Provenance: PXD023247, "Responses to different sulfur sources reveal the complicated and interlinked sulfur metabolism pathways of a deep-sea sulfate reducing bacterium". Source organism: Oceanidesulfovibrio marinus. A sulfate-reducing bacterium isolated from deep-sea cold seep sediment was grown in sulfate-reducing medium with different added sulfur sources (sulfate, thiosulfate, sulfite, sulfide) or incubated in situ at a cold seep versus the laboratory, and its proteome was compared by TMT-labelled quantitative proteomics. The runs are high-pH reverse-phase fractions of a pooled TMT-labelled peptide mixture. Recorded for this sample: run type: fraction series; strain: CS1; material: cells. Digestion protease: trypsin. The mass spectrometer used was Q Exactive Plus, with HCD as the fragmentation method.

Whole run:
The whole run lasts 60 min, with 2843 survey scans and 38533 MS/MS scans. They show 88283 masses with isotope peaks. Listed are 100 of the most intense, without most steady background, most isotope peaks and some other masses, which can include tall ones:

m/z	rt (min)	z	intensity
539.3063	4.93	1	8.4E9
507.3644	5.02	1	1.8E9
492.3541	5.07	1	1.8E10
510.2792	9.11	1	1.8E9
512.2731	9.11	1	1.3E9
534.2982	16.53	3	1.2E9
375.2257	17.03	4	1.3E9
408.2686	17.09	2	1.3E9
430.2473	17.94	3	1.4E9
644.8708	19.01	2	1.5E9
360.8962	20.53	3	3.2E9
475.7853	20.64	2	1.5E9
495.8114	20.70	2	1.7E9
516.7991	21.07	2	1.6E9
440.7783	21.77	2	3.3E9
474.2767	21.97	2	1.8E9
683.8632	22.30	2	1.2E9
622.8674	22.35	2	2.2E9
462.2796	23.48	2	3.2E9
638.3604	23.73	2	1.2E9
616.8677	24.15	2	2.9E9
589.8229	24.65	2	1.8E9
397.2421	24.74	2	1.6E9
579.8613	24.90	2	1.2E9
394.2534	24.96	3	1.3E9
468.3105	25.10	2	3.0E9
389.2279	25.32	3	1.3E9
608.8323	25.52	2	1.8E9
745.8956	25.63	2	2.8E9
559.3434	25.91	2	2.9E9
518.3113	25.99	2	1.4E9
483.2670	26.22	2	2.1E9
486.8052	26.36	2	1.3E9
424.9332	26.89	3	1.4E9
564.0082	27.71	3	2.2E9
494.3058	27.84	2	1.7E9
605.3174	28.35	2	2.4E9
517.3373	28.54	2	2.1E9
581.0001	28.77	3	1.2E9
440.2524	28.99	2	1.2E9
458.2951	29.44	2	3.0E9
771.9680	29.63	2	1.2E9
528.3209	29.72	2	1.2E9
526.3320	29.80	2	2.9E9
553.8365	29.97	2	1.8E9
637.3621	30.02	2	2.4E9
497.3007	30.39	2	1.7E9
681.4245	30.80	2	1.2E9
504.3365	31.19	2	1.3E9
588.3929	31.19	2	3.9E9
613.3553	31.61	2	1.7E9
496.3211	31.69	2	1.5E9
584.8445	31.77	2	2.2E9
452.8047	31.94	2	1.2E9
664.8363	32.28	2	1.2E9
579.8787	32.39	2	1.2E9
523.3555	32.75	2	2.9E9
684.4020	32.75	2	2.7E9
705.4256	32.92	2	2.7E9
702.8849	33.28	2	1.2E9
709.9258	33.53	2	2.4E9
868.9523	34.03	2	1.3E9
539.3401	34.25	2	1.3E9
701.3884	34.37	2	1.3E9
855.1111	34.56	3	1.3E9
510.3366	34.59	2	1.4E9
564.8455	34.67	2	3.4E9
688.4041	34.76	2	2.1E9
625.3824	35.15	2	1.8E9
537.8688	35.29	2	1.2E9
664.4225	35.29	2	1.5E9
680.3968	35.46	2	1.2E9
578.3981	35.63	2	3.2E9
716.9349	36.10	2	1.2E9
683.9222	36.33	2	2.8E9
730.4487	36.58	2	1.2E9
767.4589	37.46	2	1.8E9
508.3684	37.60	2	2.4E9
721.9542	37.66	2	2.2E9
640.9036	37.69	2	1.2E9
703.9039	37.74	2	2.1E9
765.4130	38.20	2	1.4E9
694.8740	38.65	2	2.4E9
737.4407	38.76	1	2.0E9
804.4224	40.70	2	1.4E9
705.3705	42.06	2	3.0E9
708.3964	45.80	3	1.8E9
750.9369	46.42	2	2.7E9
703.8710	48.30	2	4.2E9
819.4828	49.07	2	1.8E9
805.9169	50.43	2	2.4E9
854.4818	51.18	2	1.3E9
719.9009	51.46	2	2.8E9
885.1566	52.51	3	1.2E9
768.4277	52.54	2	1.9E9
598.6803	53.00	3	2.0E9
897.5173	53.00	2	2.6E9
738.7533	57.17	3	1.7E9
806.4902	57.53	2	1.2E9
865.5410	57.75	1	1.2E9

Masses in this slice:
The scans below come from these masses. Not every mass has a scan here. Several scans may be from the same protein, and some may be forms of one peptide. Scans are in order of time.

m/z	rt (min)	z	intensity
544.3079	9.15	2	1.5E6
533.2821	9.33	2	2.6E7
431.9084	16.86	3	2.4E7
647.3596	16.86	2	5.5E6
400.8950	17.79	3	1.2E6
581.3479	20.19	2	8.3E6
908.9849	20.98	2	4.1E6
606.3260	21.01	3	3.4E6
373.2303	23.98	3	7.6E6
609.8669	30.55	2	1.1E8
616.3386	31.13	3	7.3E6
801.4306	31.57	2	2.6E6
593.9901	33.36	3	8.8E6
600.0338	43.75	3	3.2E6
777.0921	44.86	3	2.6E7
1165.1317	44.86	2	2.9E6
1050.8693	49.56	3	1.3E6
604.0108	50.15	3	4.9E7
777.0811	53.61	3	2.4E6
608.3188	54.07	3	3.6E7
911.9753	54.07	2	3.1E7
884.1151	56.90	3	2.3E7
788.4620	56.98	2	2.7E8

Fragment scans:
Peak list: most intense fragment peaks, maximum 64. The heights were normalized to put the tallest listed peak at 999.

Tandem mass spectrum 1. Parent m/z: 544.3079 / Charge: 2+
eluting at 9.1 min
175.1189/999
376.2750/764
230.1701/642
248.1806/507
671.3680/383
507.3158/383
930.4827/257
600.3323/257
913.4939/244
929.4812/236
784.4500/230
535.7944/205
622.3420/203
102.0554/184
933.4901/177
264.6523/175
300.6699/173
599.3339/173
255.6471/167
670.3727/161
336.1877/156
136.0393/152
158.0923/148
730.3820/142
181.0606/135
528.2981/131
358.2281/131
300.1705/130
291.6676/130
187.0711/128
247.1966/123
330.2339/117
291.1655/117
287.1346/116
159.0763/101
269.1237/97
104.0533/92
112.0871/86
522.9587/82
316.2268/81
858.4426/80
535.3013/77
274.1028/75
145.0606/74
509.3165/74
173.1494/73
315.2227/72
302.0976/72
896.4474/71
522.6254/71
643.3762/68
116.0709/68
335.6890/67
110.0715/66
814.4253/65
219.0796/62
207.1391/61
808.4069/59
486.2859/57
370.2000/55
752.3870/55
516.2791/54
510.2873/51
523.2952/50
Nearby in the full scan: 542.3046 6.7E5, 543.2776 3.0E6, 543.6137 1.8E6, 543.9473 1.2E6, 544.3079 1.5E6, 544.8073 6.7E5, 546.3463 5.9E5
Fragment assignments: 175.1189 y1 | 730.3820 y6 | 358.2281 b1 | 486.2859 b2 | 600.3323 b3 | 671.3680 b4 | 784.4500 b5 | 913.4939 b6 | 158.0923 y1-NH3 | 287.1346 y2-NH3 | 330.2339 a1 | 643.3762 a4 | 535.3013 precursor-H2O^2 | 535.7944 precursor-NH3^2 | 102.0554 imm E | 112.0871 imm R-NH3 | 230.1701 cleaved tag
Peptide call: [TMT6plex]-QQNALER
Chance of being right: 98%

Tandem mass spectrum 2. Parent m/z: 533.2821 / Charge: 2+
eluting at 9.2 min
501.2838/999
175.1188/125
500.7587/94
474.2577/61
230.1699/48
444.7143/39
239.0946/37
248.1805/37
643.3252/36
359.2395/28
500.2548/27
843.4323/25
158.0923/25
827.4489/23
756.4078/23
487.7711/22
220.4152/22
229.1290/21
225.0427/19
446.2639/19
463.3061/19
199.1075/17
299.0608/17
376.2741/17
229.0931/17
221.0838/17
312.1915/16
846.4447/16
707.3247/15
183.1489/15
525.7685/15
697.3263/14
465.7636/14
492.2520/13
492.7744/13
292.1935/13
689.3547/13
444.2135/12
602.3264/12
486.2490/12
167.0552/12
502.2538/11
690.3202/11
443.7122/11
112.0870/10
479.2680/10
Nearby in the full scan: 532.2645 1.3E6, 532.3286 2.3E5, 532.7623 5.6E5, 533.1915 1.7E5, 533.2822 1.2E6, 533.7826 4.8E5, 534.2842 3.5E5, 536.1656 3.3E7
Fragment assignments: 175.1188 y1 | 359.2395 y3 | 602.3264 y5 | 689.3547 y6 | 707.3247 b4 | 158.0923 y1-NH3 | 229.1290 y2-NH3 | 643.3252 b4-CH4SO | 756.4078 b5-CH4SO | 827.4489 b6-CH4SO | 501.2838 precursor-CH4SO^2 | 112.0870 imm R-NH3 | 230.1699 cleaved tag
Peptide call: [TMT6plex]-M[Oxidation]SNELAR
Chance of being right: 90%

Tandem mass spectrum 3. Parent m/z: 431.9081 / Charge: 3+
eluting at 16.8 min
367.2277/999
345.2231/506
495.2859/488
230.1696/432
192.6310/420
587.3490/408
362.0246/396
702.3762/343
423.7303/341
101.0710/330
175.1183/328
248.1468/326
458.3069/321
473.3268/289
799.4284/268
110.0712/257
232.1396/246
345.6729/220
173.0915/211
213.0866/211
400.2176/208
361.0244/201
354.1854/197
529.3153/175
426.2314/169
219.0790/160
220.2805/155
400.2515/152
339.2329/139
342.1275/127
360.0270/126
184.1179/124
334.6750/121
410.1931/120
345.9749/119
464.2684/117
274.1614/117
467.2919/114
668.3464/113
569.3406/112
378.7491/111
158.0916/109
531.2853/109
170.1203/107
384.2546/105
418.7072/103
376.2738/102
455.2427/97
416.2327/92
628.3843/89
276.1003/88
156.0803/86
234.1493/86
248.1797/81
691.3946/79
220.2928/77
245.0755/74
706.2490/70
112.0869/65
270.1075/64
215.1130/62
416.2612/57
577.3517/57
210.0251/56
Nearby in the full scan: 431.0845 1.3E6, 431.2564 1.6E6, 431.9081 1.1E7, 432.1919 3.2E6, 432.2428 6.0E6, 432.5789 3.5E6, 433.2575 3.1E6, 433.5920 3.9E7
Fragment assignments: 175.1183 y1 | 232.1396 y2 | 345.2231 y3 | 458.3069 y4 | 587.3490 y5 | 702.3762 y6 | 799.4284 y7 | 400.2176 y7^2 | 367.2277 b1 | 184.1179 b1^2 | 495.2859 b2 | 248.1468 b2^2 | 354.1854 b4^2 | 418.7072 b5^2 | 158.0916 y1-NH3 | 215.1130 y2-NH3 | 569.3406 y5-H2O | 455.2427 y8-H2O^2 | 345.6729 b4-NH3^2 | 410.1931 b5-NH3^2 | 339.2329 a1 | 467.2919 a2 | 426.2314 precursor-NH3^3 | 213.0866 int(PD) | 245.0755 int(DE) | 342.1275 int(PDE) | 101.0710 imm Q | 110.0712 imm H | 112.0869 imm R-NH3 | 230.1696 cleaved tag
Peptide call: [TMT6plex]-HQPDEILGR
Chance of being right: 99%

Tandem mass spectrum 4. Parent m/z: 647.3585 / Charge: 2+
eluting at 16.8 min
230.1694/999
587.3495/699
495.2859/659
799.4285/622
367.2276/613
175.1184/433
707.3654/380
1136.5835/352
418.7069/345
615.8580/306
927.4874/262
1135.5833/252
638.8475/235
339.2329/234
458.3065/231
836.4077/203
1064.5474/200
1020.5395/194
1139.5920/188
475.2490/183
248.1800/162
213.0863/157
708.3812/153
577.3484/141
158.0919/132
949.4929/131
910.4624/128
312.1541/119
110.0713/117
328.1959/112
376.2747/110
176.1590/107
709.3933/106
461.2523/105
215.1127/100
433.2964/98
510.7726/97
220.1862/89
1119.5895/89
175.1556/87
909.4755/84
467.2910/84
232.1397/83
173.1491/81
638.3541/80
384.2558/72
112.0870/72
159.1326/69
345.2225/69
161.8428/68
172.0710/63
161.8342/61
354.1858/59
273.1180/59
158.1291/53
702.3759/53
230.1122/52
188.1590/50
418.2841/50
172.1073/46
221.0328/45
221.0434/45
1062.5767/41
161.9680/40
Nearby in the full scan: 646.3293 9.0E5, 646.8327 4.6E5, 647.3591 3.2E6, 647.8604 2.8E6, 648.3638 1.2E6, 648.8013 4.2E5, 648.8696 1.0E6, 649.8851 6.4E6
The same neutral mass as scan 3, in a different charge state and at about the same time. Recurring here: scan 3's b5^2, y1, y2, y3, y4, y5, y6 and y7.
Fragment assignments: 175.1184 y1 | 232.1397 y2 | 345.2225 y3 | 458.3065 y4 | 587.3495 y5 | 702.3759 y6 | 799.4285 y7 | 927.4874 y8 | 367.2276 b1 | 495.2859 b2 | 707.3654 b4 | 354.1858 b4^2 | 836.4077 b5 | 418.7069 b5^2 | 949.4929 b6 | 475.2490 b6^2 | 1062.5767 b7 | 1119.5895 b8 | 158.0919 y1-NH3 | 215.1127 y2-NH3 | 328.1959 y3-NH3 | 909.4755 y8-H2O | 910.4624 y8-NH3 | 339.2329 a1 | 467.2910 a2 | 638.3541 precursor-H2O^2 | 638.8475 precursor-NH3^2 | 213.0863 int(PD) | 110.0713 imm H | 112.0870 imm R-NH3 | 230.1694 cleaved tag
Peptide call: [TMT6plex]-HQPDEILGR
Chance of being right: 99%

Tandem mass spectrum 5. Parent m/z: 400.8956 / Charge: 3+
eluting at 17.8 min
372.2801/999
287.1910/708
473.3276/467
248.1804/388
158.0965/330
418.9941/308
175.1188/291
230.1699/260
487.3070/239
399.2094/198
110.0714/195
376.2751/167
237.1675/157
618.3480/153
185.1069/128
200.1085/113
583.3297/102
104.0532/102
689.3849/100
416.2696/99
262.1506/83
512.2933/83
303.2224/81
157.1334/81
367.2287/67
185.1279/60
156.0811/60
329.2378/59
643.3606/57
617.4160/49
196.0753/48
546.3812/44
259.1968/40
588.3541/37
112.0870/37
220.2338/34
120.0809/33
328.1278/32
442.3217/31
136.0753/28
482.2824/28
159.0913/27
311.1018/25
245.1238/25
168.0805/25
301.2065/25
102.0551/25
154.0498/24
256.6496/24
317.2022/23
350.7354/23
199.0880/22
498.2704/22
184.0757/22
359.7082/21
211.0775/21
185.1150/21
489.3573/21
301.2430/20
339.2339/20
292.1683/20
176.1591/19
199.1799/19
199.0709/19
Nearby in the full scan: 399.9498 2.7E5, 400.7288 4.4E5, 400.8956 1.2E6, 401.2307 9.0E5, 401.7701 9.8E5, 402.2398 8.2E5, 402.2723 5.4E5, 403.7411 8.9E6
Fragment assignments: 175.1188 y1 | 262.1506 y2 | 399.2094 y3 | 200.1085 y3^2 | 512.2933 y4 | 256.6496 y4^2 | 583.3297 y5 | 292.1683 y5^2 | 317.2022 b1 | 416.2696 b2 | 487.3070 b3 | 618.3480 b4 | 689.3849 b5 | 245.1238 y2-NH3 | 104.0532 imm M | 110.0714 imm H | 112.0870 imm R-NH3 | 230.1699 cleaved tag
Peptide call: [TMT6plex]-SVAMAIHSR
Chance of being right: 99%

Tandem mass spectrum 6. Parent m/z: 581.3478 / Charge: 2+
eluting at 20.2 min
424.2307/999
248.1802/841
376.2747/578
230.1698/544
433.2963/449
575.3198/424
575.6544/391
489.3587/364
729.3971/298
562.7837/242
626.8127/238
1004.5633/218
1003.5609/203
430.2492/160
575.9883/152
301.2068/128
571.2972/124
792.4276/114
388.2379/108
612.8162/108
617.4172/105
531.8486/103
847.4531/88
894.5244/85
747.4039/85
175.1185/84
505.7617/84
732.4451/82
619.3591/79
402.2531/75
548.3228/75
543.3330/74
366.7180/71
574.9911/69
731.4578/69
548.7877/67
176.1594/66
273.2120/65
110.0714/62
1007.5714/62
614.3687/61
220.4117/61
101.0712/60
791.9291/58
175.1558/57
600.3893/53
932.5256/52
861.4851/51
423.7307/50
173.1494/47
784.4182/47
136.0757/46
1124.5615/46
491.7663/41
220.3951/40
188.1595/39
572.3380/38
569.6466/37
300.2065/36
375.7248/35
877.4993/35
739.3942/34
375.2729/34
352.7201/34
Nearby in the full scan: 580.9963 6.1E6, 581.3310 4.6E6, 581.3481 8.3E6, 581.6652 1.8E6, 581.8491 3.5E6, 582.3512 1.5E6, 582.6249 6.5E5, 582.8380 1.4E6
Fragment assignments: 376.2747 y1 | 433.2963 y2 | 548.3228 y3 | 619.3591 y4 | 732.4451 y5 | 861.4851 y6 | 301.2068 b1 | 430.2492 b2 | 543.3330 b3 | 614.3687 b4 | 729.3971 b5 | 273.2120 a1 | 402.2531 a2 | 572.3380 precursor-H2O^2 | 230.1698 cleaved tag
Peptide call: [TMT6plex]-AELADGK[TMT6plex]
Chance of being right: 99%

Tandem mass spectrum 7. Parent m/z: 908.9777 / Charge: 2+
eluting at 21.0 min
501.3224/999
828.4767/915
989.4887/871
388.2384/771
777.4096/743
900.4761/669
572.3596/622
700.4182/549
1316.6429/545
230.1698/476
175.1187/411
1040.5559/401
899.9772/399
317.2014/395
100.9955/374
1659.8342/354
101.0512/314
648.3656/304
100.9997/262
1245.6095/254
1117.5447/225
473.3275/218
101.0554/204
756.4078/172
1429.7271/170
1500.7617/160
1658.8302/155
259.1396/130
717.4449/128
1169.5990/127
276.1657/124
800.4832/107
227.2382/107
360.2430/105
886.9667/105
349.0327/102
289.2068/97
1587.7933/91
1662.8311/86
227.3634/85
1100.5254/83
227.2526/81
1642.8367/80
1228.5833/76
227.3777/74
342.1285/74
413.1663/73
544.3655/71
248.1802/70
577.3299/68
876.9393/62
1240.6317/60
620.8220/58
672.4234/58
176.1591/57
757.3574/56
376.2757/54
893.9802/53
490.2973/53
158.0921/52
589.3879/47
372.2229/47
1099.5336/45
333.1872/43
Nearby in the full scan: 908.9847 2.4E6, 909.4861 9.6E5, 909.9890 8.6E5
Fragment assignments: 175.1187 y1 | 276.1657 y2 | 490.2973 y4 | 577.3299 y5 | 648.3656 y6 | 777.4096 y7 | 989.4887 y9 | 1117.5447 y10 | 1245.6095 y11 | 1316.6429 y12 | 1429.7271 y13 | 1500.7617 y14 | 317.2014 b1 | 388.2384 b2 | 501.3224 b3 | 572.3596 b4 | 700.4182 b5 | 828.4767 b6 | 1040.5559 b8 | 1169.5990 b9 | 1240.6317 b10 | 1642.8367 b14 | 158.0921 y1-NH3 | 259.1396 y2-NH3 | 372.2229 y3-NH3 | 1099.5336 y10-H2O | 1100.5254 y10-NH3 | 1228.5833 y11-NH3 | 289.2068 a1 | 360.2430 a2 | 473.3275 a3 | 544.3655 a4 | 672.4234 a5 | 800.4832 a6 | 899.9772 precursor-H2O^2 | 900.4761 precursor-NH3^2 | 342.1285 int(PDE) | 413.1663 int(PDEA) | 230.1698 cleaved tag
Peptide call: [TMT6plex]-SAIAQQPDEASTITR
Chance of being right: 90%

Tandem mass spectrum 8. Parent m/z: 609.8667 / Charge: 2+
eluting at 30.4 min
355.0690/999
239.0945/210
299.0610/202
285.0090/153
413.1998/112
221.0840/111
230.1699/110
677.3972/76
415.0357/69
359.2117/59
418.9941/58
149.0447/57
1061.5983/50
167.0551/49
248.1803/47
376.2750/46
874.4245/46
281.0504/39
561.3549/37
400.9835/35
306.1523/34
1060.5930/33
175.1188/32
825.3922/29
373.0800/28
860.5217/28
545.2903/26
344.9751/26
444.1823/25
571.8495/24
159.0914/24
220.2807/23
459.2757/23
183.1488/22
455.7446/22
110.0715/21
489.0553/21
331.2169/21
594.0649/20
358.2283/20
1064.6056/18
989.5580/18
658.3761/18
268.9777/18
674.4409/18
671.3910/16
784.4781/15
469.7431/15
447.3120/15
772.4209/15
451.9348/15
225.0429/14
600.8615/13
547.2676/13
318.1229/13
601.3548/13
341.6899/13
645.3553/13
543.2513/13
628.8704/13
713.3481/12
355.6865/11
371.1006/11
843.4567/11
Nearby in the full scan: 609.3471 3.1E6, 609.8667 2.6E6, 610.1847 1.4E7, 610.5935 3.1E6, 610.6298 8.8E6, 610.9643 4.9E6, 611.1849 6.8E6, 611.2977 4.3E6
Fragment assignments: nothing assigned
Peptide call: no confident match

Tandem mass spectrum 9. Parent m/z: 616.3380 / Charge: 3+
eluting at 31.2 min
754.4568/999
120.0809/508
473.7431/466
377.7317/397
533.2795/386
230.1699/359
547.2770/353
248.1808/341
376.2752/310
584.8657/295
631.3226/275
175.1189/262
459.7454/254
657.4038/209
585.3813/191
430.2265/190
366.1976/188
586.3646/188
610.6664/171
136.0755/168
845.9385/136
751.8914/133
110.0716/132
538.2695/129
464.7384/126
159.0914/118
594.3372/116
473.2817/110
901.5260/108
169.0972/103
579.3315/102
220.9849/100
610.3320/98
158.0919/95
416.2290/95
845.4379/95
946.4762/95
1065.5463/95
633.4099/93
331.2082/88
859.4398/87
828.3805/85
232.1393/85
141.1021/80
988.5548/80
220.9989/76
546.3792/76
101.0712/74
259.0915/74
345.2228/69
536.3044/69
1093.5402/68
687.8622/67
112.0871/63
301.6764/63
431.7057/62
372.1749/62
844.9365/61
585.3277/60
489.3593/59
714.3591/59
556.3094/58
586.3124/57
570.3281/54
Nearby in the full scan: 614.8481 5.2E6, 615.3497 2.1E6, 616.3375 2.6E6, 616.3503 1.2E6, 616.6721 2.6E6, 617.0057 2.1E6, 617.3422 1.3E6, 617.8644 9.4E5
Fragment assignments: 175.1189 y1 | 232.1393 y2 | 345.2228 y3 | 473.2817 y4 | 586.3646 y5 | 657.4038 y6 | 754.4568 y7 | 377.7317 y7^2 | 901.5260 y8 | 988.5548 y9 | 301.6764 b3^2 | 366.1976 b4^2 | 859.4398 b5 | 430.2265 b5^2 | 946.4762 b6 | 473.7431 b6^2 | 1093.5402 b7 | 547.2770 b7^2 | 631.3226 b9^2 | 687.8622 b10^2 | 751.8914 b11^2 | 158.0919 y1-NH3 | 714.3591 b4-NH3 | 464.7384 b6-H2O^2 | 538.2695 b7-H2O^2 | 1065.5463 a7 | 610.3320 precursor-H2O^3 | 610.6664 precursor-NH3^3 | 141.1021 int(PA-CO) | 169.0972 int(PA) | 259.0915 int(EE) | 101.0712 imm Q | 112.0871 imm R-NH3 | 120.0809 imm F | 230.1699 cleaved tag
Peptide call: [TMT6plex]-RSEEQSFPALQLGR
Chance of being right: 99%

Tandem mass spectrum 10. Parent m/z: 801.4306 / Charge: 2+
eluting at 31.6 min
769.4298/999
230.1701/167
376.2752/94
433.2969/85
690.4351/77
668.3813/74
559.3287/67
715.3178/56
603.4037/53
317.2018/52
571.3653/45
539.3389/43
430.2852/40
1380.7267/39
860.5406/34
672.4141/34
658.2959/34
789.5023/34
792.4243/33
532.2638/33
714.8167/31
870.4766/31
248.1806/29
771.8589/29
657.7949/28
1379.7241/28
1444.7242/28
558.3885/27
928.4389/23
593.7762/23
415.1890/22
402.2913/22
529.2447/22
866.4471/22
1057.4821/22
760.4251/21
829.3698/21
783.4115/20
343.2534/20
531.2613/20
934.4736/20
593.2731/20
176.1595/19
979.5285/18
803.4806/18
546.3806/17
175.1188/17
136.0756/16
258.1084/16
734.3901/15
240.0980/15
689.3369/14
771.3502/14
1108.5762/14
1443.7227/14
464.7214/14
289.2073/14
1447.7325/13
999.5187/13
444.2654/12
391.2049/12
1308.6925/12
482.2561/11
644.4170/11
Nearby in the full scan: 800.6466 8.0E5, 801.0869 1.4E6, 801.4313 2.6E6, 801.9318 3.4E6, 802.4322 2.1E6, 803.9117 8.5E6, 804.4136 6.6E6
Fragment assignments: 376.2752 y1 | 539.3389 y2 | 668.3813 y3 | 783.4115 y4 | 317.2018 b1 | 430.2852 b2 | 559.3287 b3 | 672.4141 b4 | 934.4736 b6 | 866.4471 y5-CH4SO | 979.5285 y6-CH4SO | 1108.5762 y7-CH4SO | 870.4766 b6-CH4SO | 999.5187 b7-CH4SO | 289.2073 a1 | 402.2913 a2 | 644.4170 a4 | 769.4298 precursor-CH4SO^2 | 792.4243 precursor-H2O^2 | 136.0756 imm Y | 230.1701 cleaved tag
Peptide call: [TMT6plex]-SIELM[Oxidation]DEYK[TMT6plex]
Chance of being right: 99%

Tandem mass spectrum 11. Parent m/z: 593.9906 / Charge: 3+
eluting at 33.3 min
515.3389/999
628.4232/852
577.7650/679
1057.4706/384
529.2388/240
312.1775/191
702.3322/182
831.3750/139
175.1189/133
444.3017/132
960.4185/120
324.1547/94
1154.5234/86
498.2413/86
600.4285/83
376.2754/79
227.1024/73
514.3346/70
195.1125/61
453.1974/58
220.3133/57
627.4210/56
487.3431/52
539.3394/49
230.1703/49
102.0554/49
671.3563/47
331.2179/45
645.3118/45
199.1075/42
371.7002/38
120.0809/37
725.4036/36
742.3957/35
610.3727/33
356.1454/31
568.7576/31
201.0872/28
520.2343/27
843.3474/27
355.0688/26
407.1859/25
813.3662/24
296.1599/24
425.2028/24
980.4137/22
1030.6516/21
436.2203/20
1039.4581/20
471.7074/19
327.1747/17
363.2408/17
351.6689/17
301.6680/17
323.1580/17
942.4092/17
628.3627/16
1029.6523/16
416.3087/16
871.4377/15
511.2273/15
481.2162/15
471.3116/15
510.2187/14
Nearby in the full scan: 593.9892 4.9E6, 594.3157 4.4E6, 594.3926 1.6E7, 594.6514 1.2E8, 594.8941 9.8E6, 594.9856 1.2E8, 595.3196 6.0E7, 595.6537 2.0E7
Fragment assignments: nothing assigned
Peptide call: unknown
Some peaks fit a peptide that may have been co-isolated: [TMT6plex]-TLAIPPEEGFGEHR (3+), giving 175.1189 y1 | 312.1775 y2 | 444.3017 b2 | 498.2413 y4 | 515.3389 b3 | 628.4232 b4 | 645.3118 y5 | 702.3322 y6 | 831.3750 y7 | 960.4185 y8 | 1057.4706 y9 | 1154.5234 y10

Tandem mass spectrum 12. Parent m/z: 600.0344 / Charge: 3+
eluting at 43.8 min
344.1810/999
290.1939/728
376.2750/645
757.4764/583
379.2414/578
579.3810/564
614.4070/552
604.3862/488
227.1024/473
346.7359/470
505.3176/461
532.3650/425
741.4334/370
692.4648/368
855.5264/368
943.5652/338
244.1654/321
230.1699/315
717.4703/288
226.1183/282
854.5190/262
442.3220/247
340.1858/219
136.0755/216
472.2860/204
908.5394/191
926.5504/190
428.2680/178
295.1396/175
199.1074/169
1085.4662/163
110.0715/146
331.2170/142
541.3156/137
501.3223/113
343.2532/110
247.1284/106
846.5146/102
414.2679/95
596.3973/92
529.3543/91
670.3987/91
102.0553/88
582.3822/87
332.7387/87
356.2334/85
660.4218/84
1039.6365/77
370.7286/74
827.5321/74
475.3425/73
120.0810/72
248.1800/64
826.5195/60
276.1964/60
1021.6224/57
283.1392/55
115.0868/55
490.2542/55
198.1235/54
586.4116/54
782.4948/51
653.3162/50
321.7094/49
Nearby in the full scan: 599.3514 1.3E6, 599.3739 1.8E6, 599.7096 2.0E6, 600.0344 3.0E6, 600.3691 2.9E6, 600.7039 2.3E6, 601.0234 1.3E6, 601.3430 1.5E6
Fragment assignments: 376.2750 y1 | 505.3176 y2 | 604.3862 y3 | 717.4703 y4 | 846.5146 y5 | 943.5652 y6 | 472.2860 y6^2 | 343.2532 b1 | 442.3220 b2 | 579.3810 b3 | 290.1939 b3^2 | 692.4648 b4 | 346.7359 b4^2 | 855.5264 b5 | 428.2680 b5^2 | 541.3156 b7^2 | 827.5321 a5 | 199.1074 int(PE-CO) | 227.1024 int(PE) | 340.1858 int(PEI) | 102.0553 imm E | 110.0715 imm H | 136.0755 imm Y | 230.1699 cleaved tag
Peptide call: [TMT6plex]-LVHLYPEIVEK[TMT6plex]
Chance of being right: 99%

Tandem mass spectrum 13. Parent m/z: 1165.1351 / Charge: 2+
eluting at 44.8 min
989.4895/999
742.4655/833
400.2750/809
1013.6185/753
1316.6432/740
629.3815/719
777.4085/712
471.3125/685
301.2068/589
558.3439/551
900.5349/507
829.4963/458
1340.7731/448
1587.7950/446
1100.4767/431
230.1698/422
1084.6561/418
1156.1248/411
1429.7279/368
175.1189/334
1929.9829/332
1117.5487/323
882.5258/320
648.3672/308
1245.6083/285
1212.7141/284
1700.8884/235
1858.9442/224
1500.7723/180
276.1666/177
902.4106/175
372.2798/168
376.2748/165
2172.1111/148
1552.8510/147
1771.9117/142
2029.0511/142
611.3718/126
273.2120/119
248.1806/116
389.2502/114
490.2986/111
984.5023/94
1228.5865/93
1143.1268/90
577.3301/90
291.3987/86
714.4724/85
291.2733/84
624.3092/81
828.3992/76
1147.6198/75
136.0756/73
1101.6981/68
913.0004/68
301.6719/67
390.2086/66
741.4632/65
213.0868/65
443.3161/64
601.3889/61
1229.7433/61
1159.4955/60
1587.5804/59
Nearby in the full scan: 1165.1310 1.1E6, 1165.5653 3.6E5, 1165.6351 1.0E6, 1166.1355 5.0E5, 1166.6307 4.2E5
Compared with scan 7, this peptide measures about 512.31 Da heavier. Recurring here: that scan's y6, y7, y9, y10, y11, y12, y13 and y14. Shifted by that mass: that scan's b2 to 900.5349 (b8 here), b3 to 1013.6185 (b9 here), b4 to 1084.6561 (b10 here), b5 to 1212.7141 (b11 here), b6 to 1340.7731 (b12 here).
Fragment assignments: 175.1189 y1 | 276.1666 y2 | 389.2502 y3 | 490.2986 y4 | 577.3301 y5 | 648.3672 y6 | 777.4085 y7 | 989.4895 y9 | 1117.5487 y10 | 1245.6083 y11 | 1316.6432 y12 | 1429.7279 y13 | 1500.7723 y14 | 1587.7950 y15 | 1700.8884 y16 | 1771.9117 y17 | 1858.9442 y18 | 1929.9829 y19 | 2029.0511 y20 | 301.2068 b1 | 400.2750 b2 | 471.3125 b3 | 558.3439 b4 | 629.3815 b5 | 742.4655 b6 | 829.4963 b7 | 900.5349 b8 | 1013.6185 b9 | 1084.6561 b10 | 1212.7141 b11 | 1340.7731 b12 | 1552.8510 b14 | 1228.5865 y11-NH3 | 611.3718 b5-H2O | 882.5258 b8-H2O | 273.2120 a1 | 372.2798 a2 | 443.3161 a3 | 601.3889 a5 | 714.4724 a6 | 1156.1248 precursor-H2O^2 | 213.0868 int(PD) | 230.1698 cleaved tag
Peptide call: [TMT6plex]-AVASALSAIAQQPDEASTITR
Chance of being right: 99%

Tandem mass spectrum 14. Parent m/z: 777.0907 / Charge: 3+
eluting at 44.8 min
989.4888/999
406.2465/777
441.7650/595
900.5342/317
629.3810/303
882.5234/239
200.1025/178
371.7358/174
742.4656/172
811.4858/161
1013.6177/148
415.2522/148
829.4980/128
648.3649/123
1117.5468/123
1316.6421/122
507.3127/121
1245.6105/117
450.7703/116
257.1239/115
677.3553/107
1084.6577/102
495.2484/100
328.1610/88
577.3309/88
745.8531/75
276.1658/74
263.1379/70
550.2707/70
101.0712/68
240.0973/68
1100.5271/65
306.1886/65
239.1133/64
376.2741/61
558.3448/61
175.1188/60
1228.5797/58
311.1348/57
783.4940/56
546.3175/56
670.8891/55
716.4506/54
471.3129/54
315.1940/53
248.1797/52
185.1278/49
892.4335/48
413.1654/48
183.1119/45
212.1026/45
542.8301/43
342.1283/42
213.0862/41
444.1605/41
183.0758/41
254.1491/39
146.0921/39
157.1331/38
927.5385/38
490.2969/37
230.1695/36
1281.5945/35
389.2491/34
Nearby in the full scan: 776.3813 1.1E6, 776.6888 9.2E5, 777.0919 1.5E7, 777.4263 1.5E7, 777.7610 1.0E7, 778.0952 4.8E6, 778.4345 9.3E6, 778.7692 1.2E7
The same neutral mass as scan 13, in a different charge state and at about the same time. Recurring here: scan 13's y3, y4, y5, y6, y9, y10, y11 and y12.
Fragment assignments: 175.1188 y1 | 276.1658 y2 | 389.2491 y3 | 490.2969 y4 | 577.3309 y5 | 648.3649 y6 | 892.4335 y8 | 989.4888 y9 | 495.2484 y9^2 | 1117.5468 y10 | 1245.6105 y11 | 1316.6421 y12 | 471.3129 b3 | 558.3448 b4 | 629.3810 b5 | 742.4656 b6 | 829.4980 b7 | 900.5342 b8 | 1013.6177 b9 | 1084.6577 b10 | 1100.5271 y10-NH3 | 550.2707 y10-H2O^2 | 1228.5797 y11-NH3 | 811.4858 b7-H2O | 882.5234 b8-H2O | 157.1331 int(AL-CO) | 185.1278 int(AL) | 200.1025 int(AQ) | 213.0862 int(PD) | 257.1239 int(QQ) | 328.1610 int(AQQ) | 342.1283 int(PDE) | 413.1654 int(PDEA) | 101.0712 imm Q | 230.1695 cleaved tag
Peptide call: [TMT6plex]-AVASALSAIAQQPDEASTITR
Chance of being right: 99%

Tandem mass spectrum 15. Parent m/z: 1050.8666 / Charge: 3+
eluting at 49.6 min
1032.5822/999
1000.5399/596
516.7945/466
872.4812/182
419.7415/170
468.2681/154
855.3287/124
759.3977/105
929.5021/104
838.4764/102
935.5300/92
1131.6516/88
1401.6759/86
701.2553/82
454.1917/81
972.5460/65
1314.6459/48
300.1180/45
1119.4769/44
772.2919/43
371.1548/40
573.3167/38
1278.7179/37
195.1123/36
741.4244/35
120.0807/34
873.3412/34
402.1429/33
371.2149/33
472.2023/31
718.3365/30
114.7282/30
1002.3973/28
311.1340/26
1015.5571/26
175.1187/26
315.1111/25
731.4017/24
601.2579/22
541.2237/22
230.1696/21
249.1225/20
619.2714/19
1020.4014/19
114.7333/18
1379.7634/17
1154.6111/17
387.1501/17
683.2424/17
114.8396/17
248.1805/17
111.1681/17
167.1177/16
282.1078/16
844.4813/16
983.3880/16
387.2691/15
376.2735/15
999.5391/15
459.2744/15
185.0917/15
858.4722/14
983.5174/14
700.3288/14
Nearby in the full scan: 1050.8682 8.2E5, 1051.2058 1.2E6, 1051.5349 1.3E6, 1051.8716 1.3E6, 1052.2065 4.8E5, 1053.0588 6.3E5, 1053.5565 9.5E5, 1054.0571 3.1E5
Fragment assignments: 175.1187 y1 | 387.2691 y3 | 741.4244 y6 | 371.2149 y6^2 | 838.4764 y7 | 419.7415 y7^2 | 935.5300 y8 | 468.2681 y8^2 | 1032.5822 y9 | 516.7945 y9^2 | 1131.6516 y10 | 1278.7179 y11 | 1379.7634 y12 | 459.2744 b2 | 573.3167 b3 | 759.3977 b4 | 872.4812 b5 | 929.5021 b6 | 1000.5399 b7 | 1154.6111 b9 | 1314.6459 b10 | 1401.6759 b11 | 1015.5571 y9-NH3 | 983.5174 b7-NH3 | 731.4017 a4 | 844.4813 a5 | 972.5460 a7 | 167.1177 int(PP-CO) | 185.0917 int(SP) | 195.1123 int(PP) | 249.1225 int(TF) | 282.1078 int(PSD-H2O) | 300.1180 int(PSD) | 315.1111 int(PGC[Carbamidomethyl]) | 371.1548 int(PSDA) | 387.1501 int(SPSD) | 402.1429 int(PGC[Carbamidomethyl]S) | 472.2023 int(PSDAT) | 619.2714 int(PSDATF) | 120.0807 imm F | 230.1696 cleaved tag
Peptide call: [TMT6plex]-TQNWIGAPGC[Carbamidomethyl]SPSDATFVPPPPQEVLR
Chance of being right: 99%

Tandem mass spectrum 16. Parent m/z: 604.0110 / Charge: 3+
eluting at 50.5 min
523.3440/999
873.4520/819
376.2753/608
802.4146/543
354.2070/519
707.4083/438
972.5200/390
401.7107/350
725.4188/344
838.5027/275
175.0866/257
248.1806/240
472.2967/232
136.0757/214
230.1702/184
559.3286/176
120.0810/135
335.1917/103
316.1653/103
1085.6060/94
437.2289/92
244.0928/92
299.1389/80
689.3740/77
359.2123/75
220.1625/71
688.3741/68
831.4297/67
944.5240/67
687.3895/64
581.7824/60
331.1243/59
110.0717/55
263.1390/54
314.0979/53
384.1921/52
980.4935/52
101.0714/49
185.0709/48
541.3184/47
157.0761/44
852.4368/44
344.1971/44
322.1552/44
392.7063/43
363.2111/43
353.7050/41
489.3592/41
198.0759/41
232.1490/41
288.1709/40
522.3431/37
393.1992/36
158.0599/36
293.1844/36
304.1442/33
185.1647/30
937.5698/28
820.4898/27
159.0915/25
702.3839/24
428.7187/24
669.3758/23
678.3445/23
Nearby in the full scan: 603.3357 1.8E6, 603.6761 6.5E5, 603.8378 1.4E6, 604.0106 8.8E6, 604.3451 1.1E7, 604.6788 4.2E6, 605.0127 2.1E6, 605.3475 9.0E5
Fragment assignments: nothing assigned
Peptide call: no reliable match

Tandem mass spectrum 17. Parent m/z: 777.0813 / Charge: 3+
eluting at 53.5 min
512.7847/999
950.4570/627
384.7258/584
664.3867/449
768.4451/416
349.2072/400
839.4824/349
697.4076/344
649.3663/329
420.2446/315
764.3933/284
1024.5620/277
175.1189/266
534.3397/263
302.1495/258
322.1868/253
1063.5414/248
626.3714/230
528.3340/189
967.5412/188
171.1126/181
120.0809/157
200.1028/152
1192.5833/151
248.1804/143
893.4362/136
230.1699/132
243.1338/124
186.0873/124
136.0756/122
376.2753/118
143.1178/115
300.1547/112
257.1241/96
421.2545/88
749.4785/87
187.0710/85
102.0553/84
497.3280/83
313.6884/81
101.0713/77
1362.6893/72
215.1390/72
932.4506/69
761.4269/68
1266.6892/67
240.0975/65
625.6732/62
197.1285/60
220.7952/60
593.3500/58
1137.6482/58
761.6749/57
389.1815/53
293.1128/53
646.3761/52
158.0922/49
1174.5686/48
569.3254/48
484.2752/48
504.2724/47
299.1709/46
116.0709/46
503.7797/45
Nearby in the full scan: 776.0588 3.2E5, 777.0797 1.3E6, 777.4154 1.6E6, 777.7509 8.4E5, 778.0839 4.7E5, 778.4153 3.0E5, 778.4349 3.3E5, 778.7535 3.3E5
Fragment assignments: 175.1189 y1 | 322.1868 y2 | 421.2545 y3 | 534.3397 y4 | 649.3663 y5 | 764.3933 y6 | 893.4362 y7 | 950.4570 y8 | 1063.5414 y9 | 1192.5833 y10 | 1362.6893 y12 | 497.3280 b3 | 626.3714 b4 | 697.4076 b5 | 768.4451 b6 | 839.4824 b7 | 967.5412 b8 | 1024.5620 b9 | 1137.6482 b10 | 1266.6892 b11 | 158.0922 y1-NH3 | 932.4506 y8-H2O | 1174.5686 y10-H2O | 143.1178 int(GL-CO) | 171.1126 int(GL) | 186.0873 int(QG) | 187.0710 int(GE) | 200.1028 int(AQ) | 215.1390 int(IE-CO) | 243.1338 int(IE) | 257.1241 int(AQG) | 299.1709 int(QGL) | 300.1547 int(GLE) | 101.0713 imm Q | 102.0553 imm E | 120.0809 imm F | 230.1699 cleaved tag
Peptide call: [TMT6plex]-GPIEAAAQGLELGEN[Deamidated]DLVFR
Chance of being right: 99%

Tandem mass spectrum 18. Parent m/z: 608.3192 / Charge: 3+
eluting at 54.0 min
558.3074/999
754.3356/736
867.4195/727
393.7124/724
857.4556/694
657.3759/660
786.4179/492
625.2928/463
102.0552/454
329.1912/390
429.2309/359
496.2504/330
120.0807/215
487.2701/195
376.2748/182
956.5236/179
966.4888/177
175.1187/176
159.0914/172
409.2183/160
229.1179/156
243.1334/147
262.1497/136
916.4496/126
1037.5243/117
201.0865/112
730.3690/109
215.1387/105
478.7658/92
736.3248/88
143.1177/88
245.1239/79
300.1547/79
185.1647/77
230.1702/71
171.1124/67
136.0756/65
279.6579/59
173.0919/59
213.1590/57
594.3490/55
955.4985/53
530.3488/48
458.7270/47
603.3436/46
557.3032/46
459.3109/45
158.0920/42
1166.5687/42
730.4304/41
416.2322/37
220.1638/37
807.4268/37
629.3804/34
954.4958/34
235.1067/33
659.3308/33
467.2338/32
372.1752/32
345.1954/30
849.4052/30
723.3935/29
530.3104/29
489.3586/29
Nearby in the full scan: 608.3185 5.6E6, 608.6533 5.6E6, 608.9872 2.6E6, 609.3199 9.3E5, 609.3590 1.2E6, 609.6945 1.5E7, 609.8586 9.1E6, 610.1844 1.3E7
Fragment assignments: 175.1187 y1 | 262.1497 y2 | 409.2183 y3 | 496.2504 y4 | 625.2928 y5 | 754.3356 y6 | 867.4195 y7 | 966.4888 y8 | 1037.5243 y9 | 1166.5687 y10 | 345.1954 b1 | 416.2322 b2 | 487.2701 b3 | 558.3074 b4 | 657.3759 b5 | 786.4179 b6 | 857.4556 b7 | 956.5236 b8 | 158.0920 y1-NH3 | 245.1239 y2-NH3 | 736.3248 y6-H2O | 849.4052 y7-H2O | 530.3104 a4 | 629.3804 a5 | 143.1177 int(AV-CO) | 171.1124 int(AV) | 173.0919 int(EA-CO) | 185.1647 int(VL-CO) | 201.0865 int(EA) | 213.1590 int(VL) | 215.1387 int(LE-CO) | 229.1179 int(VE) | 235.1067 int(SF) | 243.1334 int(LE) | 300.1547 int(AVE) | 372.1752 int(LEE) | 102.0552 imm E | 120.0807 imm F | 230.1702 cleaved tag
Peptide call: [TMT6plex]-DAAAVEAVLEESFSR
Chance of being right: 99%
Another precursor seems to contribute: [TMT6plex]-QWDAWIAEAM[Oxidation]K[TMT6plex] (3+), giving 376.2748 y1 | 594.3490 y3 | 659.3308 b3 | 723.3935 y4 | 730.3690 b4 | 916.4496 b5

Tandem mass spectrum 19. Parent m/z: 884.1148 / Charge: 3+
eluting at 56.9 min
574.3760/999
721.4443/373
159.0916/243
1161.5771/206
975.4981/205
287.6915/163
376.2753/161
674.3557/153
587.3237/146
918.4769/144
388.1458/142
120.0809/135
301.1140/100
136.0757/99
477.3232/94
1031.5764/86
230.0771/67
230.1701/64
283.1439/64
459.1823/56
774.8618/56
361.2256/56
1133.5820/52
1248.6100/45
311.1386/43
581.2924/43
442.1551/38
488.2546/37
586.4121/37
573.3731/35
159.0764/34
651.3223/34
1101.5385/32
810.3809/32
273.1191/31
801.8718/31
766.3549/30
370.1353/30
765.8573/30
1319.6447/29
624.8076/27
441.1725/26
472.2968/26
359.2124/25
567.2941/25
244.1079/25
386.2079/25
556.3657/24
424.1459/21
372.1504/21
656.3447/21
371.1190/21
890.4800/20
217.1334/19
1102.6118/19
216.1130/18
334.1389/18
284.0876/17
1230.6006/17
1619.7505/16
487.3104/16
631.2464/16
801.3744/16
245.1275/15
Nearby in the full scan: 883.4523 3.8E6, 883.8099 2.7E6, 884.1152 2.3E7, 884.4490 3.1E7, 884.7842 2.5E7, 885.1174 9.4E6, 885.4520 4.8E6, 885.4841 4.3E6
Fragment assignments: 376.2753 y1 | 477.3232 y2 | 574.3760 y3 | 287.6915 y3^2 | 721.4443 y4 | 361.2256 y4^2 | 1031.5764 y6 | 1102.6118 y7 | 359.2124 b1 | 472.2968 b2 | 587.3237 b3 | 674.3557 b4 | 918.4769 b6 | 975.4981 b7 | 1161.5771 b8 | 1248.6100 b9 | 1319.6447 b10 | 1619.7505 b13 | 556.3657 y3-H2O | 656.3447 b4-H2O | 1230.6006 b9-H2O | 890.4800 a6 | 1133.5820 a8 | 159.0764 int(SA) | 216.1130 int(GW-CO) | 217.1334 int(PF-CO) | 230.0771 int(ND) | 244.1079 int(GW) | 245.1275 int(PF) | 273.1191 int(SAN) | 283.1439 int(FY-CO) | 301.1140 int(AND) | 311.1386 int(FY) | 334.1389 int(DAF) | 372.1504 int(ANDA) | 388.1458 int(SAND) | 120.0809 imm F | 136.0757 imm Y | 159.0916 imm W | 230.1701 cleaved tag
Peptide call: [TMT6plex]-ELDSPFGWSANDAFYFPTK[TMT6plex]
Chance of being right: 99%

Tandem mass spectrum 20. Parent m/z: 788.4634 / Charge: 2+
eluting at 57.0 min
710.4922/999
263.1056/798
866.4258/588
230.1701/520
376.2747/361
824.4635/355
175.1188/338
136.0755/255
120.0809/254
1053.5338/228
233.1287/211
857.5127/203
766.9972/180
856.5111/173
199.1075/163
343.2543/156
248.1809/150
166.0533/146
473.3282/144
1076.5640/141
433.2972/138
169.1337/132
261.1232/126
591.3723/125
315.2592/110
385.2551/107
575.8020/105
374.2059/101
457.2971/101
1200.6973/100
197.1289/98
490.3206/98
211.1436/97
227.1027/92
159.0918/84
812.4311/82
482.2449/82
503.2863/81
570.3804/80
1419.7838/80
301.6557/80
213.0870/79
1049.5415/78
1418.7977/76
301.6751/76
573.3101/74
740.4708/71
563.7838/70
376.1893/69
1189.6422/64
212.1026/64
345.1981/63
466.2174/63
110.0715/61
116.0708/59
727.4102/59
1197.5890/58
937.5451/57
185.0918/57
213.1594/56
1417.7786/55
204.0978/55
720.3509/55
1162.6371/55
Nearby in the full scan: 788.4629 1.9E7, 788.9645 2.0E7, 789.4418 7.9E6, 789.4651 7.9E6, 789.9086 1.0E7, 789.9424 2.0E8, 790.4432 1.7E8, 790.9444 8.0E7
Fragment assignments: 175.1188 y1 | 710.4922 y6 | 343.2543 b1 | 503.2863 b2 | 866.4258 b5 | 1076.5640 b7 | 1189.6422 b8 | 315.2592 a1 | 120.0809 imm F | 230.1701 cleaved tag
Peptide call: [TMT6plex]-IC[Carbamidomethyl]TFDPLIVLR
Chance of being right: 70%

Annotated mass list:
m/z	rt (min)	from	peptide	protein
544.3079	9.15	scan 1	[TMT6plex]-QQNALER	Helix-turn-helix domain-containing protein (A0ABX6NGM3)
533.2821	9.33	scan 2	[TMT6plex]-M[Oxidation]SNELAR	Helix-turn-helix domain-containing protein (A0ABX6NGM3)
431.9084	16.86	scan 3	[TMT6plex]-HQPDEILGR	MarR family transcriptional regulator (A0ABX6NMK1)
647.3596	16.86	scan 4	[TMT6plex]-HQPDEILGR	MarR family transcriptional regulator (A0ABX6NMK1)
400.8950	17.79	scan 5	[TMT6plex]-SVAMAIHSR	MarR family transcriptional regulator (A0ABX6NMK1)
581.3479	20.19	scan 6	[TMT6plex]-AELADGK[TMT6plex]	DUF2333 domain-containing protein (A0A6P1ZJL6)
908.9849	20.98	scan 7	[TMT6plex]-SAIAQQPDEASTITR	atpE
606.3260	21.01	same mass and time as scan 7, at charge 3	[TMT6plex]-SAIAQQPDEASTITR	atpE
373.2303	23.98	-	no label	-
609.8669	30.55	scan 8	no label	-
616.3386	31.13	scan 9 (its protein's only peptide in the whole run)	[TMT6plex]-RSEEQSFPALQLGR	MotA/TolQ/ExbB proton channel domain-containing protein (A0A6P1ZJE6) (rests on one peptide)
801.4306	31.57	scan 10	[TMT6plex]-SIELM[Oxidation]DEYK[TMT6plex]	DUF2333 domain-containing protein (A0A6P1ZJL6)
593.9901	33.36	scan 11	no label	-
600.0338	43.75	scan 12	[TMT6plex]-LVHLYPEIVEK[TMT6plex]	DUF2333 domain-containing protein (A0A6P1ZJL6)
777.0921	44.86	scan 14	[TMT6plex]-AVASALSAIAQQPDEASTITR	atpE
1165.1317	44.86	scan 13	[TMT6plex]-AVASALSAIAQQPDEASTITR	atpE
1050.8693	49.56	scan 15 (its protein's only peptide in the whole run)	[TMT6plex]-TQNWIGAPGC[Carbamidomethyl]SPSDATFVPPPPQEVLR	Fic family protein (A0ABX6NI70) (rests on one peptide)
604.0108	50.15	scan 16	no label	-
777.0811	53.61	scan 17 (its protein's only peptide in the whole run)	[TMT6plex]-GPIEAAAQGLELGEN[Deamidated]DLVFR	Cofactor-independent phosphoglycerate mutase (A0A6M4XB28) (rests on one peptide)
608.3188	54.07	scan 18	[TMT6plex]-DAAAVEAVLEESFSR	Helix-turn-helix domain-containing protein (A0ABX6NGM3)
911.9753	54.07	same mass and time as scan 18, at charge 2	[TMT6plex]-DAAAVEAVLEESFSR	Helix-turn-helix domain-containing protein (A0ABX6NGM3)
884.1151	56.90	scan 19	[TMT6plex]-ELDSPFGWSANDAFYFPTK[TMT6plex]	DUF2333 domain-containing protein (A0A6P1ZJL6)
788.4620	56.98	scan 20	[TMT6plex]-IC[Carbamidomethyl]TFDPLIVLR (uncertain)	DUF2333 domain-containing protein (A0A6P1ZJL6), if the peptide is right

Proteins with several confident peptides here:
- Scans 1, 2 and 18: 3 peptides of Helix-turn-helix domain-containing protein (E8L03_10230, A0ABX6NGM3). These scans cover residues 72-86 and 154-167 of its 203 residues.
- Scans 3, 4 and 5: 2 peptides of MarR family transcriptional regulator (E8L03_18875, A0ABX6NMK1). These scans cover residues 129-137 and 363-371 of its 420 residues.
- Scans 6, 10, 12 and 19: 4 peptides of DUF2333 domain-containing protein (DQK91_03720, A0A6P1ZJL6). These scans cover residues 176-194, 263-278 and 341-351 of its 411 residues. Scan 20 may belong here too.
- Scans 7, 13 and 14: 2 peptides of ATP synthase subunit c (atpE, A0A6P1ZED8). These scans cover residues 33-53 of its 93 residues.